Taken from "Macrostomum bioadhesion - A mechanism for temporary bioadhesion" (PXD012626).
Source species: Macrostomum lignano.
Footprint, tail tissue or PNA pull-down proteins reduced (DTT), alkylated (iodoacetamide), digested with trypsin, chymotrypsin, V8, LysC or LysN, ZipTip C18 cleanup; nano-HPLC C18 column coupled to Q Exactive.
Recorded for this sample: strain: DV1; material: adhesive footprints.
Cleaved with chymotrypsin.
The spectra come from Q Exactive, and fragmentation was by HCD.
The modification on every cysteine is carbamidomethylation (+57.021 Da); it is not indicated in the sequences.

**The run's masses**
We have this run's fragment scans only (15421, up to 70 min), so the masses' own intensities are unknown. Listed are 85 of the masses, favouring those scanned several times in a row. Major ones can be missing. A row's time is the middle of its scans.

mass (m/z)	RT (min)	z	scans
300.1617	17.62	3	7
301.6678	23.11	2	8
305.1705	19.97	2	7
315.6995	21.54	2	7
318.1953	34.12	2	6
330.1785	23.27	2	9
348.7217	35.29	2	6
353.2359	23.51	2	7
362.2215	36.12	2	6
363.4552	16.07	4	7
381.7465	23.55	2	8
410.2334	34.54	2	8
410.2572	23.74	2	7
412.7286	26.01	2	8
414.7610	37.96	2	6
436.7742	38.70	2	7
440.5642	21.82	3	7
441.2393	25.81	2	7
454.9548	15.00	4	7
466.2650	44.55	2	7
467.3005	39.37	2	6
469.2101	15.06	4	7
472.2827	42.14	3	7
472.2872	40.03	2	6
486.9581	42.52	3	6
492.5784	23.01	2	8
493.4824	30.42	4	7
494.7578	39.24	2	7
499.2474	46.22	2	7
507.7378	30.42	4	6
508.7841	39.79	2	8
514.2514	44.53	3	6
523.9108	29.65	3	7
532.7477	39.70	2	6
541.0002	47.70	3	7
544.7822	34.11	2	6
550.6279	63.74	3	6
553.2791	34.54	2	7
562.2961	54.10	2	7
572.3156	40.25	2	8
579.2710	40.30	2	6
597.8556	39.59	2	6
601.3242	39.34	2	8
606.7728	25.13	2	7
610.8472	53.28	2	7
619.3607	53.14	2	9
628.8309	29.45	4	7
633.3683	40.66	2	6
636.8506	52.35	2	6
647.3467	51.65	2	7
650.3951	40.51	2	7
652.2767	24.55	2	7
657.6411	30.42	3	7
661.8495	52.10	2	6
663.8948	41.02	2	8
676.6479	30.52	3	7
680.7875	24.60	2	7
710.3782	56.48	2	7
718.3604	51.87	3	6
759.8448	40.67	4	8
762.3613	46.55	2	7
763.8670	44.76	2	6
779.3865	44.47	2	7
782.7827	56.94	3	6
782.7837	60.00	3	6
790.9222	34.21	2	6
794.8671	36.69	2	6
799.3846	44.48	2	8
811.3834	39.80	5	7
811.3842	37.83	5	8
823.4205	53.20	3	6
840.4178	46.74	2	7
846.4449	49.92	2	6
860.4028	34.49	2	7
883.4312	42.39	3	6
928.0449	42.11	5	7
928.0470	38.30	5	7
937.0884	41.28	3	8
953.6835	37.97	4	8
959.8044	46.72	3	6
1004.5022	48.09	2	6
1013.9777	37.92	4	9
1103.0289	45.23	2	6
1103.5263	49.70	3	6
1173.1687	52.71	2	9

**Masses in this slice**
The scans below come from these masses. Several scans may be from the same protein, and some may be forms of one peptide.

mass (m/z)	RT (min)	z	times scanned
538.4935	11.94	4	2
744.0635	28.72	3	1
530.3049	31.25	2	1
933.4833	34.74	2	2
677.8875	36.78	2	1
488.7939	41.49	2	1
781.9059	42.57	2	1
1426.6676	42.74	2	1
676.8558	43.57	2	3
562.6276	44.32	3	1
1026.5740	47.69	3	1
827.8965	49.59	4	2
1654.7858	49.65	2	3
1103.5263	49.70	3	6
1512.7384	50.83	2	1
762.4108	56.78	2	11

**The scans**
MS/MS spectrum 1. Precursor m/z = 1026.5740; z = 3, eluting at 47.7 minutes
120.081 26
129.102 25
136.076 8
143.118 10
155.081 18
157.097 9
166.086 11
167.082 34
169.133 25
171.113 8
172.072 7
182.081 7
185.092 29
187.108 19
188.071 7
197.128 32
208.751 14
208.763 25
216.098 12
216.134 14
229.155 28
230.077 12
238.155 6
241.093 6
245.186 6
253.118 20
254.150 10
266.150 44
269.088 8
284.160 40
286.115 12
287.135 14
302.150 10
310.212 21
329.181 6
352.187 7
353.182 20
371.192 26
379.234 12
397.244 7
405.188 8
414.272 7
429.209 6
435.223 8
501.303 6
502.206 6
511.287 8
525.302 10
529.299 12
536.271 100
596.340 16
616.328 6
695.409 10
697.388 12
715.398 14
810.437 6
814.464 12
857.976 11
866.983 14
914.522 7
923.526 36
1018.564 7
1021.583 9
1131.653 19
Possible peptides: {"DVSKVSVPVIGGHSGVTIIPVISQAVPSVSF via the M+2 peak": "probable, 90%"}
Peak annotations:
120.081	immonium F
166.086	y1
187.108	a2
253.118	y2
266.150	SVP-H2O internal
284.160	SVP internal
287.135	SQA internal
310.212	PVI internal
329.181	ISQ internal
352.187	y3
371.192	PSVS internal
397.244	PVIS internal
414.272	VSKV internal
501.303	a5
511.287	b5-H2O
525.302	PVISQ internal
529.299	b5
536.271	y5
596.340	PVISQA internal
616.328	b6
697.388	b7-H2O
715.398	b7
810.437	b17++
857.976	b18-H2O++
866.983	b18++
914.522	b19-H2O++
923.526	b19++
1021.583	b21++

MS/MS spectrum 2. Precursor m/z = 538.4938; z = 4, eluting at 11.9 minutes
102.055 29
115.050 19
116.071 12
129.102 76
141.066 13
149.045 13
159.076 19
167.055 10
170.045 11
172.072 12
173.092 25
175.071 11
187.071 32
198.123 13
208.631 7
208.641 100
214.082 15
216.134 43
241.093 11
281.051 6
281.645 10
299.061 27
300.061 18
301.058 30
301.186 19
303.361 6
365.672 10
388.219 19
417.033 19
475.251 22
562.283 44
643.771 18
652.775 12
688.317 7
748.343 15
Possible peptides: {"GGGSSSGGHKSSSSGSVGESSSKGP": "probable, 90%"}
Peak annotations:
102.055	immonium E
115.050	b2
116.071	y1
172.072	b3
173.092	y2
241.093	b4-H2O
281.645	y6++
301.186	y3
365.672	y8-H2O++
388.219	y4
475.251	y5
562.283	y6
643.771	b16-H2O++
652.775	b16++
748.343	y8

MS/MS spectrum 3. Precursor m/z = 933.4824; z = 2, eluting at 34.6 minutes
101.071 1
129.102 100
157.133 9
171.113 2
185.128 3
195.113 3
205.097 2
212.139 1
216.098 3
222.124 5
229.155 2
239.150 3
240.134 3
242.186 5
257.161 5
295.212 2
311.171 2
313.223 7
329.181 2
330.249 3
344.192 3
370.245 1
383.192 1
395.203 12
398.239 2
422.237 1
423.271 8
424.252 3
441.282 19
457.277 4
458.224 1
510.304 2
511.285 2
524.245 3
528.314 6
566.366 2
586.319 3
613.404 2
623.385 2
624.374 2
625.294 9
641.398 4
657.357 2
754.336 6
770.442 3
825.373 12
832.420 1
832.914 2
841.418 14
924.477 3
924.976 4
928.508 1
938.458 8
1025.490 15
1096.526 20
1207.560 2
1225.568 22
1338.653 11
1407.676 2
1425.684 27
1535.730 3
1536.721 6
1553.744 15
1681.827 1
Possible peptides: {"ALKQSLEASLAETEGRY": "confident, 99%"}
Peak annotations:
101.071	immonium Q
157.133	a2
185.128	b2
216.098	QS internal
242.186	LK internal
257.161	KQ internal
295.212	b3-H2O
311.171	QSL-H2O internal
313.223	b3
329.181	QSL internal
344.192	KQS internal
370.245	LKQ internal
395.203	y3
423.271	b4-H2O
424.252	b4-NH3
441.282	b4
457.277	LKQS internal
458.224	QSLE internal
510.304	b5-H2O
511.285	b5-NH3
524.245	y4
528.314	b5
613.404	a6
623.385	b6-H2O
624.374	b6-NH3
625.294	y5
641.398	b6
754.336	y6
770.442	b7
825.373	y7
832.420	y15-H2O++
832.914	y15-NH3++
841.418	y15++
924.477	precursor-H2O++
924.976	precursor-NH3++
928.508	b9
938.458	y8
1025.490	y9
1096.526	y10
1207.560	y11-H2O
1225.568	y11
1338.653	y12
1407.676	y13-H2O
1425.684	y13
1535.730	y14-H2O
1536.721	y14-NH3
1553.744	y14
1681.827	y15

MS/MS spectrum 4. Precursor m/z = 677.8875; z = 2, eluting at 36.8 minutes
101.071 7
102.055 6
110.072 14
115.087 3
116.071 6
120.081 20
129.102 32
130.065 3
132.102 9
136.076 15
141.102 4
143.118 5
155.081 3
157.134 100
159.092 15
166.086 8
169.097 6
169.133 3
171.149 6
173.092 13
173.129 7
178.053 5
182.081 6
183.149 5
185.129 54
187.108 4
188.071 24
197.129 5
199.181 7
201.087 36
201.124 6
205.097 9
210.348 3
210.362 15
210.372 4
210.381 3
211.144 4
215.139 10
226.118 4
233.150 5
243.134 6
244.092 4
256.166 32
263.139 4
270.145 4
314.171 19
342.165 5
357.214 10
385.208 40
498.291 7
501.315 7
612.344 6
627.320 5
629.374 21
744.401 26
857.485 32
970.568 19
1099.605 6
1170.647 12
Possible peptides: {"AIAEIIDQNRVL": "confident, 99%"}
Peak annotations:
101.071	immonium Q
102.055	immonium E
132.102	y1
157.134	a2
173.092	AE-CO internal
185.129	b2
201.087	AE internal
215.139	EI-CO internal
243.134	EI internal
244.092	DQ internal
256.166	b3
314.171	IAE internal
357.214	a4
385.208	b4
498.291	b5
501.315	y4
612.344	b11++
629.374	y5
744.401	y6
857.485	y7
970.568	y8
1099.605	y9
1170.647	y10

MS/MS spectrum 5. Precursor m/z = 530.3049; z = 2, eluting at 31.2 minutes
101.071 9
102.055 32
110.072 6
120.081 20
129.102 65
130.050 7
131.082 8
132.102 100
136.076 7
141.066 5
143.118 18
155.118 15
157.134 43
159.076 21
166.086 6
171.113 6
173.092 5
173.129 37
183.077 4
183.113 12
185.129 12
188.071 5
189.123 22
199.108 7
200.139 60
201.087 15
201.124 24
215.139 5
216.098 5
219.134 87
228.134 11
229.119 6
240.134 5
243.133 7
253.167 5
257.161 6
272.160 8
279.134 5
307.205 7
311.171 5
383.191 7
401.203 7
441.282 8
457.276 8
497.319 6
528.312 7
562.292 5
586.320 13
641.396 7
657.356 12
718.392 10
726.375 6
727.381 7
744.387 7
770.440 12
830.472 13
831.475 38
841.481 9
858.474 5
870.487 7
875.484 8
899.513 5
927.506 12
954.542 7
Against scan 3, this peptide measures about 806.36 Da lighter. Shared peaks include that scan's b2, b4, b5, b6 and b7. Shifted by that mass: that scan's y8 to 132.102 (y1 here), y9 to 219.134 (y2 here), y15 to 875.484 (y8 here).
Possible peptides: {"ALKQSLEASL": "confident, 98%"}
Peak annotations:
101.071	immonium Q
102.055	immonium E
132.102	y1
157.134	a2
185.129	b2
201.124	y2-H2O
219.134	y2
272.160	y3-H2O
401.203	y4-H2O
441.282	b4
457.276	LKQS internal
528.312	b5
641.396	b6
770.440	b7
841.481	b8
875.484	y8

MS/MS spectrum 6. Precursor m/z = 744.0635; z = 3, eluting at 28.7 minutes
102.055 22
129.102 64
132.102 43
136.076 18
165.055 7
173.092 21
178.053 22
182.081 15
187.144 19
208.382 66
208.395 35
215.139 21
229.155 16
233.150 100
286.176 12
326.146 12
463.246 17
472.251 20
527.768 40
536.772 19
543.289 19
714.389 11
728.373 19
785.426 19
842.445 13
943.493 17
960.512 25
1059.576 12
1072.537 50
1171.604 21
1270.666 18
Possible peptides: {"TTRIQNAGTEVVNAKAGAGSATL": "probable, 90%"}
Peak annotations:
102.055	immonium E
132.102	y1
173.092	AT internal
215.139	y2-H2O
233.150	y2
286.176	y3-H2O
463.246	b9-H2O++
472.251	b9++
527.768	b10-H2O++
536.772	b10++
714.389	b6
728.373	b14++
785.426	b7
842.445	b8
943.493	b9
960.512	y11
1059.576	y12
1072.537	b10
1171.604	b11
1270.666	b12

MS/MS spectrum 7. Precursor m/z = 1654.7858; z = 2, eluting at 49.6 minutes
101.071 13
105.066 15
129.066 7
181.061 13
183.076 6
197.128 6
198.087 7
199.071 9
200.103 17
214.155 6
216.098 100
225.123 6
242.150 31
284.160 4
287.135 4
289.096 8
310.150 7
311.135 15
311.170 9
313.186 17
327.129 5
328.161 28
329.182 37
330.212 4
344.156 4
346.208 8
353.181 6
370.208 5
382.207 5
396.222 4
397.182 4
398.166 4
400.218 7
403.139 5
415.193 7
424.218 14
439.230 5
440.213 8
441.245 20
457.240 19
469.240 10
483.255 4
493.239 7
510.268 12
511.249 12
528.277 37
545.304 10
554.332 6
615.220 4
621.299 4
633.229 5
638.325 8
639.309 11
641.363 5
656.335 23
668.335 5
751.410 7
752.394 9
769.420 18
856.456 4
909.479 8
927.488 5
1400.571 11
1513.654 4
Possible peptides: {"SQIQAQISALEEQLQQIRAETECQNTEY": "probable, 90%"}
Peak annotations:
101.071	immonium Q
198.087	b2-H2O
199.071	b2-NH3
200.103	QA internal
214.155	QI-CO internal
216.098	b2
242.150	QI internal
289.096	CQ internal
311.170	b3-H2O
313.186	IQA internal
328.161	QAQ internal
329.182	b3
344.156	QNT internal
370.208	QIQ internal
400.218	AQIS internal
403.139	CQN internal
439.230	b4-H2O
440.213	b4-NH3
441.245	QIQA internal
457.240	b4
510.268	b5-H2O
511.249	b5-NH3
528.277	b5
638.325	b6-H2O
639.309	b6-NH3
656.335	b6
751.410	b7-H2O
752.394	b7-NH3
769.420	b7
856.456	b8
909.479	b9-H2O
927.488	b9
1400.571	y11
1513.654	y12

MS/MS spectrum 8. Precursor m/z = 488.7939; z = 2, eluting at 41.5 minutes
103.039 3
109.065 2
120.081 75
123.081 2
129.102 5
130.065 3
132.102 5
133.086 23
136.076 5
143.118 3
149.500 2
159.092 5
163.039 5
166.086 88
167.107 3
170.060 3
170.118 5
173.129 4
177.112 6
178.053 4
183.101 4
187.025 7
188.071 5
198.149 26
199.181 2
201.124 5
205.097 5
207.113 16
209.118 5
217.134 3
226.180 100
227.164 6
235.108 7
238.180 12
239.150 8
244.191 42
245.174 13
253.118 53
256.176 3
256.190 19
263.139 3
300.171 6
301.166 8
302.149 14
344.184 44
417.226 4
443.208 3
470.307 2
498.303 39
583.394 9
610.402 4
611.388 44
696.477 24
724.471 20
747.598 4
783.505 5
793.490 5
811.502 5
Possible peptides: {"VRLEIISF": "probable, 90%"}
Peak annotations:
120.081	immonium F
166.086	y1
173.129	IS-CO internal
201.124	IS internal
235.108	y2-H2O
239.150	b2-NH3
253.118	y2
256.176	b2
470.307	a4
498.303	b4
583.394	a5
611.388	b5
696.477	a6
724.471	b6
783.505	a7
793.490	b7-H2O
811.502	b7

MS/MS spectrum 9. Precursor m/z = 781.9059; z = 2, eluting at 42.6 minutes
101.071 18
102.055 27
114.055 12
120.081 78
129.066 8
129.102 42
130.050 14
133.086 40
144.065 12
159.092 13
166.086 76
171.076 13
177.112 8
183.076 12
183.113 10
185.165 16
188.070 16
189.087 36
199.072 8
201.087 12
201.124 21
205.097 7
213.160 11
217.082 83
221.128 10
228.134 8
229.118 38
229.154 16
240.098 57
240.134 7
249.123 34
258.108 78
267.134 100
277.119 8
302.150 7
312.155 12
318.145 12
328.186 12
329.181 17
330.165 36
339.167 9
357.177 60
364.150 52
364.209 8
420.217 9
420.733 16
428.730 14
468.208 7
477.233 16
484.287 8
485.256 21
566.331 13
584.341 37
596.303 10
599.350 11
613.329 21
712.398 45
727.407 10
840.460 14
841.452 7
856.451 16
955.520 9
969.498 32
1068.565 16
Possible peptides: {"[Acetyl]-ASGVKVQQEVLDTF": "confident, 99%"}
Peak annotations:
101.071	immonium Q
102.055	immonium E
114.055	b1
120.081	immonium F
166.086	y1
183.076	b2-H2O
185.165	VL-CO internal
189.087	DT-CO internal
199.072	DT-H2O internal
201.087	b2
201.124	EV-CO internal
213.160	VL internal
217.082	DT internal
228.134	VQ internal
229.118	EV internal
240.098	b3-H2O
249.123	y2-H2O
258.108	b3
267.134	y2
312.155	LDT-H2O internal
328.186	VLD internal
329.181	a4
330.165	LDT internal
339.167	b4-H2O
357.177	b4
364.150	y3-H2O
420.733	b8++
477.233	y4-H2O
484.287	KVQQ internal
485.256	b9++
566.331	b6-H2O
584.341	b6
712.398	b7
840.460	b8
969.498	b9
1068.565	b10

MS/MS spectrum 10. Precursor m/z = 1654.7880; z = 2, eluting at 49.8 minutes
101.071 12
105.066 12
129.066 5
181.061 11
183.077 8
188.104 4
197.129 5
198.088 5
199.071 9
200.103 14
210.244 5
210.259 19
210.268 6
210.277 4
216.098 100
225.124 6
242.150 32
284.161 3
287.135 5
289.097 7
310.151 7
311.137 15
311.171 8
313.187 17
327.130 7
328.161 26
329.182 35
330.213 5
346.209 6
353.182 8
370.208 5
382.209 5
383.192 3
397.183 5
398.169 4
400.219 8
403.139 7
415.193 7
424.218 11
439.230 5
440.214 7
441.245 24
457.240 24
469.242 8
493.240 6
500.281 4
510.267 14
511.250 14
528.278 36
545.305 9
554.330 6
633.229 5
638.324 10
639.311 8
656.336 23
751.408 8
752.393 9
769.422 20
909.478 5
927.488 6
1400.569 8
Same precursor as scan 7 and at about the same time. Recurring here: scan 7's b2, b3, b4, b5, b6, b7, b9 and y11.
Possible peptides: {"SQIQAQISALEEQLQQIRAETECQNTEY": "probable, 90%"}
Peak annotations:
101.071	immonium Q
188.104	a2
198.088	b2-H2O
199.071	b2-NH3
200.103	QA internal
216.098	b2
242.150	QI internal
289.097	CQ internal
311.171	b3-H2O
313.187	IQA internal
328.161	QAQ internal
329.182	b3
370.208	QIQ internal
400.219	AQIS internal
403.139	CQN internal
439.230	b4-H2O
440.214	b4-NH3
441.245	QIQA internal
457.240	b4
500.281	a5
510.267	b5-H2O
511.250	b5-NH3
528.278	b5
638.324	b6-H2O
639.311	b6-NH3
656.336	b6
751.408	b7-H2O
752.393	b7-NH3
769.422	b7
909.478	b9-H2O
927.488	b9
1400.569	y11

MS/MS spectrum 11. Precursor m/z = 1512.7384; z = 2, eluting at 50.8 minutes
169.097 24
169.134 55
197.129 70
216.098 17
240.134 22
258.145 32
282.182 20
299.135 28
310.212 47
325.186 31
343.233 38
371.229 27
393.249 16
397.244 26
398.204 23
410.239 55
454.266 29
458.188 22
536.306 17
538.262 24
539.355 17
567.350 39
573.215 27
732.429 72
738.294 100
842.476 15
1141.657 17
Possible peptides: unassigned

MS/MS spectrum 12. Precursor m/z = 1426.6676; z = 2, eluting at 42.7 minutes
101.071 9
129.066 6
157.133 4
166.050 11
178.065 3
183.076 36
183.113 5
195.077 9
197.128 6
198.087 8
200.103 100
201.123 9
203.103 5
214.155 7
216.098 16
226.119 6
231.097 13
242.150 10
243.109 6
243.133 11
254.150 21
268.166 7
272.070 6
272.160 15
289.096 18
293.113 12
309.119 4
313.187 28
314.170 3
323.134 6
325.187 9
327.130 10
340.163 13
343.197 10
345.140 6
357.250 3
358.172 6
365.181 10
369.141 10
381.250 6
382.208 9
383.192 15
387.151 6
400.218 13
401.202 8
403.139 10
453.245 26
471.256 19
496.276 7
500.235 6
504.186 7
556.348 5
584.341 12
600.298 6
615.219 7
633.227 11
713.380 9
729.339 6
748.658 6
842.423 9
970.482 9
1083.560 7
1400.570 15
Relative to scan 7, this peptide measures about 456.24 Da lighter. The peaks in common include scan 7's y11. Shifted by that mass: that scan's b6 to 200.103 (b2 here), b7 to 313.187 (b3 here), b8 to 400.218 (b4 here), b9 to 471.256 (b5 here).
Possible peptides: {"AQISALEEQLQQIRAETECQNTEY": "probable, 90%"}
Peak annotations:
101.071	immonium Q
183.076	b2-NH3
183.113	IS-H2O internal
198.087	NT-H2O internal
200.103	b2
201.123	IS internal
203.103	ET-CO internal
214.155	QI-CO internal
216.098	NT internal
231.097	ET internal
242.150	QI internal
243.109	QN internal
243.133	LE internal
254.150	ISA-H2O internal
272.160	ISA internal
289.096	CQ internal
293.113	y2-H2O
313.187	b3
314.170	ALE internal
327.130	NTE-H2O internal
345.140	NTE internal
369.141	EEQ-H2O internal
382.208	b4-H2O
383.192	b4-NH3
387.151	EEQ internal
400.218	b4
401.202	SALE internal
403.139	CQN internal
453.245	b5-H2O
471.256	b5
500.235	LEEQ internal
504.186	CQNT internal
556.348	a6
584.341	b6
713.380	b7
842.423	b8
970.482	b9
1083.560	b10
1400.570	y11

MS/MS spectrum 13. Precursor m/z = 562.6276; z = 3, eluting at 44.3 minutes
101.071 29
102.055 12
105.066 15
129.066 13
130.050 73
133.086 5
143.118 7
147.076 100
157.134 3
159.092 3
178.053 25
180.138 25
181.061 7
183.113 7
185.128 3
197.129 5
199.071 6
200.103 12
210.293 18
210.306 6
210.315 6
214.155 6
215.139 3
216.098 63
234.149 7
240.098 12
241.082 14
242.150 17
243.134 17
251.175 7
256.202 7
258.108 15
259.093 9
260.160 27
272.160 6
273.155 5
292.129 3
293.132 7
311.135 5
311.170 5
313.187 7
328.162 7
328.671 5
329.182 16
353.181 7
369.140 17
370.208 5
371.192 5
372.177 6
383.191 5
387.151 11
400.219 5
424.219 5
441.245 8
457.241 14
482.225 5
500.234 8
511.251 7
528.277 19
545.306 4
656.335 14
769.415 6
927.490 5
Compared with scan 7, this peptide measures about 1622.70 Da lighter. The peaks in common include that scan's b2, b3, b4, b5, b6, b7 and b9.
Possible peptides: {"SQIQAQISALEEQLQ": "confident, 99%"}
Peak annotations:
101.071	immonium Q
102.055	immonium E
129.066	y1-H2O
130.050	y1-NH3
147.076	y1
157.134	AL-CO internal
185.128	AL internal
199.071	b2-NH3
200.103	QA internal
216.098	b2
240.098	EQ-H2O internal
241.082	EE-H2O internal
242.150	y2-H2O
243.134	y2-NH3
258.108	EQ internal
259.093	EE internal
260.160	y2
272.160	ISA internal
311.170	b3-H2O
313.187	IQA internal
328.162	QAQ internal
329.182	b3
369.140	EEQ-H2O internal
370.208	y3-H2O
371.192	y3-NH3
372.177	LEE internal
387.151	EEQ internal
400.219	AQIS internal
441.245	QIQA internal
457.241	b4
500.234	y4-NH3
511.251	b5-NH3
528.277	b5
656.335	b6
769.415	b7
927.490	b9

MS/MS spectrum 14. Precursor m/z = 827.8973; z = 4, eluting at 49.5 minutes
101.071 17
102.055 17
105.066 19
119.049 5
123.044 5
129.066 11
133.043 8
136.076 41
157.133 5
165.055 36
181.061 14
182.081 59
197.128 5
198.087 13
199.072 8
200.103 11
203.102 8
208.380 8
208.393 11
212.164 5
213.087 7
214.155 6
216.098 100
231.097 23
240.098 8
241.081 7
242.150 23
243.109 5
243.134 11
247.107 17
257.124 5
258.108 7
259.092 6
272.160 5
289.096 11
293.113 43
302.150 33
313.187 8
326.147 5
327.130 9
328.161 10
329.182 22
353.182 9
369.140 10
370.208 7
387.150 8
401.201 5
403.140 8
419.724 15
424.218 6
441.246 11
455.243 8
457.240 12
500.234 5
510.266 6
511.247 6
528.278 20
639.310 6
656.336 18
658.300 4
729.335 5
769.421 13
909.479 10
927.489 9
The same neutral mass as scan 10, at another charge and at about the same time. Shared peaks include scan 10's b2, b3, b4, b5, b6, b7 and b9.
Possible peptides: {"SQIQAQISALEEQLQQIRAETECQNTEY": "probable, 90%"}
Peak annotations:
101.071	immonium Q
102.055	immonium E
133.043	immonium C(cam)
136.076	immonium Y
182.081	y1
198.087	b2-H2O
199.072	b2-NH3
200.103	QA internal
203.102	ET-CO internal
213.087	ET-H2O internal
214.155	QI-CO internal
216.098	b2
231.097	ET internal
240.098	EQ-H2O internal
241.081	EE-H2O internal
242.150	QI internal
243.109	QN internal
243.134	LE internal
257.124	QQ internal
258.108	EQ internal
259.092	EE internal
272.160	ISA internal
289.096	CQ internal
293.113	y2-H2O
313.187	IQA internal
328.161	QAQ internal
329.182	b3
369.140	EEQ-H2O internal
370.208	QIQ internal
387.150	EEQ internal
401.201	SALE internal
403.140	CQN internal
441.246	QIQA internal
457.240	b4
500.234	LEEQ internal
510.266	b5-H2O
511.247	b5-NH3
528.278	b5
639.310	b6-NH3
656.336	b6
769.421	b7
909.479	b9-H2O
927.489	b9

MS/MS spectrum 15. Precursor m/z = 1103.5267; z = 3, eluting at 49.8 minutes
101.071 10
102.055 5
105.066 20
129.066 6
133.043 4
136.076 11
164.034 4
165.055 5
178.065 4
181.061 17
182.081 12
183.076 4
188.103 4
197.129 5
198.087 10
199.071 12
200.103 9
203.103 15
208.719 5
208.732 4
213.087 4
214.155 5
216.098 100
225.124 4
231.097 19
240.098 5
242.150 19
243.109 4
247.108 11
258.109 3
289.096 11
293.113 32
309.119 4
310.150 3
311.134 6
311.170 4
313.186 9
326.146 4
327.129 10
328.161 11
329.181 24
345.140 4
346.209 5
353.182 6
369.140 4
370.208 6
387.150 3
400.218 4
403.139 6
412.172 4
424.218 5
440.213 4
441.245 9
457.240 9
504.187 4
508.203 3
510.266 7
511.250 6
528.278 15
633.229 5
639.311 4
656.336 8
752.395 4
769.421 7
Same neutral mass as scan 7, in a different charge state and at about the same time. Shared peaks include that scan's b2, b3, b4, b5, b6 and b7.
Possible peptides: {"SQIQAQISALEEQLQQIRAETECQNTEY": "probable, 90%"}
Peak annotations:
101.071	immonium Q
102.055	immonium E
133.043	immonium C(cam)
136.076	immonium Y
182.081	y1
188.103	a2
198.087	b2-H2O
199.071	b2-NH3
200.103	QA internal
203.103	ET-CO internal
213.087	ET-H2O internal
214.155	QI-CO internal
216.098	b2
231.097	ET internal
240.098	EQ-H2O internal
242.150	QI internal
243.109	QN internal
258.109	EQ internal
289.096	CQ internal
293.113	y2-H2O
311.170	b3-H2O
313.186	IQA internal
327.129	NTE-H2O internal
328.161	QAQ internal
329.181	b3
345.140	NTE internal
369.140	EEQ-H2O internal
370.208	QIQ internal
387.150	EEQ internal
400.218	AQIS internal
403.139	CQN internal
412.172	y3
440.213	b4-NH3
441.245	QIQA internal
457.240	b4
504.187	CQNT internal
508.203	y4-H2O
510.266	b5-H2O
511.250	b5-NH3
528.278	b5
639.311	b6-NH3
656.336	b6
752.395	b7-NH3
769.421	b7

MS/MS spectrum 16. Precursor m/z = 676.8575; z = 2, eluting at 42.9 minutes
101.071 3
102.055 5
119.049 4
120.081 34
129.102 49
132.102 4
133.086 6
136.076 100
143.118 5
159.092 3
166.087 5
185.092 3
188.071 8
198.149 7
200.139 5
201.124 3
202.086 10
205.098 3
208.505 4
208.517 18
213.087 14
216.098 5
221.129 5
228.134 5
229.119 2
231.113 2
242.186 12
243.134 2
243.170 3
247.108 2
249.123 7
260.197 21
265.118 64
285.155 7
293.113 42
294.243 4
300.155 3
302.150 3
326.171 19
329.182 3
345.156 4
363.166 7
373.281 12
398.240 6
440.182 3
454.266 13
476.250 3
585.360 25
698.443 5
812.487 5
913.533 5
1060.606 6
Possible peptides: {"YEFTNLPDLKL": "confident, 99%"}
Peak annotations:
102.055	immonium E
120.081	immonium F
132.102	y1
136.076	immonium Y
185.092	PD-CO internal
200.139	NL-CO internal
201.124	DL-CO internal
213.087	PD internal
216.098	TN internal
221.129	FT-CO internal
228.134	NL internal
229.119	DL internal
231.113	FT-H2O internal
242.186	y2-H2O
243.170	y2-NH3
249.123	FT internal
260.197	y2
265.118	a2
293.113	b2
326.171	LPD internal
329.182	TNL internal
345.156	FTN-H2O internal
363.166	FTN internal
373.281	y3
440.182	b3
454.266	PDLK internal
476.250	FTNL internal
585.360	y5
698.443	y6
812.487	y7
913.533	y8
1060.606	y9

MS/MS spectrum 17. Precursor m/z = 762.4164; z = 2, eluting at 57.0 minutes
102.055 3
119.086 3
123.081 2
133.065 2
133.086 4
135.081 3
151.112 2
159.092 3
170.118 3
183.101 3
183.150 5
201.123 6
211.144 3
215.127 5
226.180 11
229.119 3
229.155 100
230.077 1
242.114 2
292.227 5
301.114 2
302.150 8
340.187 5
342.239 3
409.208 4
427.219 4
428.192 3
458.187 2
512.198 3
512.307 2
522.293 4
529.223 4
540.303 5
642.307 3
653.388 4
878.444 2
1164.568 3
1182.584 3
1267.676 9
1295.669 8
Possible peptides: {"DLN[Deamidated]DALPIESLLPL": "unlikely, 30%", "DLNDALPIESLLPL via the M+1 peak": "unlikely, 30%"}
The 1 Da shift has two readings: isotope or deamidation.
Peak annotations (first sequence):
102.055	immonium E
201.123	a2
211.144	y2-H2O
229.119	b2
229.155	y2
340.187	PIE internal
342.239	y3
427.219	PIES internal
512.198	b5-H2O
540.303	PIESL internal
653.388	y6-H2O
1164.568	b11-H2O
1182.584	b11
1267.676	a12
1295.669	b12

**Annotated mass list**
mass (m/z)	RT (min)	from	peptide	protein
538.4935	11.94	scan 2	GGGSSSGGHKSSSSGSVGESSSKGP	KRT10 of Homo sapiens (or a close relative), a contaminant
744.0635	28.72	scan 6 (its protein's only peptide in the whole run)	TTRIQNAGTEVVNAKAGAGSATL	Malate dehydrogenase (A0A1I8HS03) (rests on one peptide)
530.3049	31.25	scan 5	ALKQSLEASL	KRT10 of Homo sapiens (or a close relative), a contaminant
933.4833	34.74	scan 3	ALKQSLEASLAETEGRY	KRT10 of Homo sapiens (or a close relative), a contaminant
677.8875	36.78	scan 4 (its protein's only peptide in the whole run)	AIAEIIDQNRVL	Large ribosomal subunit protein eL14 (A0A1I8HNV9) (rests on one peptide)
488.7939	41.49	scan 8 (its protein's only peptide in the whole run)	VRLEIISF	VWFD domain-containing protein (A0A267GUZ7) (rests on one peptide)
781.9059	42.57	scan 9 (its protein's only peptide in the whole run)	[Acetyl]-ASGVKVQQEVLDTF	ADF-H domain-containing protein (A0A1I8J914) (rests on one peptide)
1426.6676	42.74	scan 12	AQISALEEQLQQIRAETECQNTEY	KRT10 of Homo sapiens (or a close relative), a contaminant
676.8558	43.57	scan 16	YEFTNLPDLKL	CTCK domain-containing protein (A0A267DH00)
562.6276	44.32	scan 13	SQIQAQISALEEQLQ	KRT10 of Homo sapiens (or a close relative), a contaminant
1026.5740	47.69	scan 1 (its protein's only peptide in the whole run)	DVSKVSVPVIGGHSGVTIIPVISQAVPSVSF via the M+2 peak	Malate dehydrogenase (A0A1I8HS03) (rests on one peptide)
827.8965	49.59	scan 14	SQIQAQISALEEQLQQIRAETECQNTEY	KRT10 of Homo sapiens (or a close relative), a contaminant
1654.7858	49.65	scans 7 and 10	SQIQAQISALEEQLQQIRAETECQNTEY	KRT10 of Homo sapiens (or a close relative), a contaminant
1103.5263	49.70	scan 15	SQIQAQISALEEQLQQIRAETECQNTEY	KRT10 of Homo sapiens (or a close relative), a contaminant
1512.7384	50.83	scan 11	not assigned	-
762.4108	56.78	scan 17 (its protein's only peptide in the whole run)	DLN[Deamidated]DALPIESLLPL (only a guess)	RPN13_C domain-containing protein (A0A1I8J7K0), if the peptide is right (rests on one peptide)

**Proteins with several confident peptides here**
- Scans 1 and 6: 2 peptides of Malate dehydrogenase (A0A1I8HS03). These scans cover residues 199-229 and 238-260 of its 349 residues.
- Scans 2, 3, 5, 7, 10, 12, 13, 14 and 15: 6 peptides of Keratin, type I cytoskeletal 10 (KRT10, P13645, Homo sapiens), a common contaminant. These scans cover residues 384-400, 405-432 and 558-582 of its 584 residues.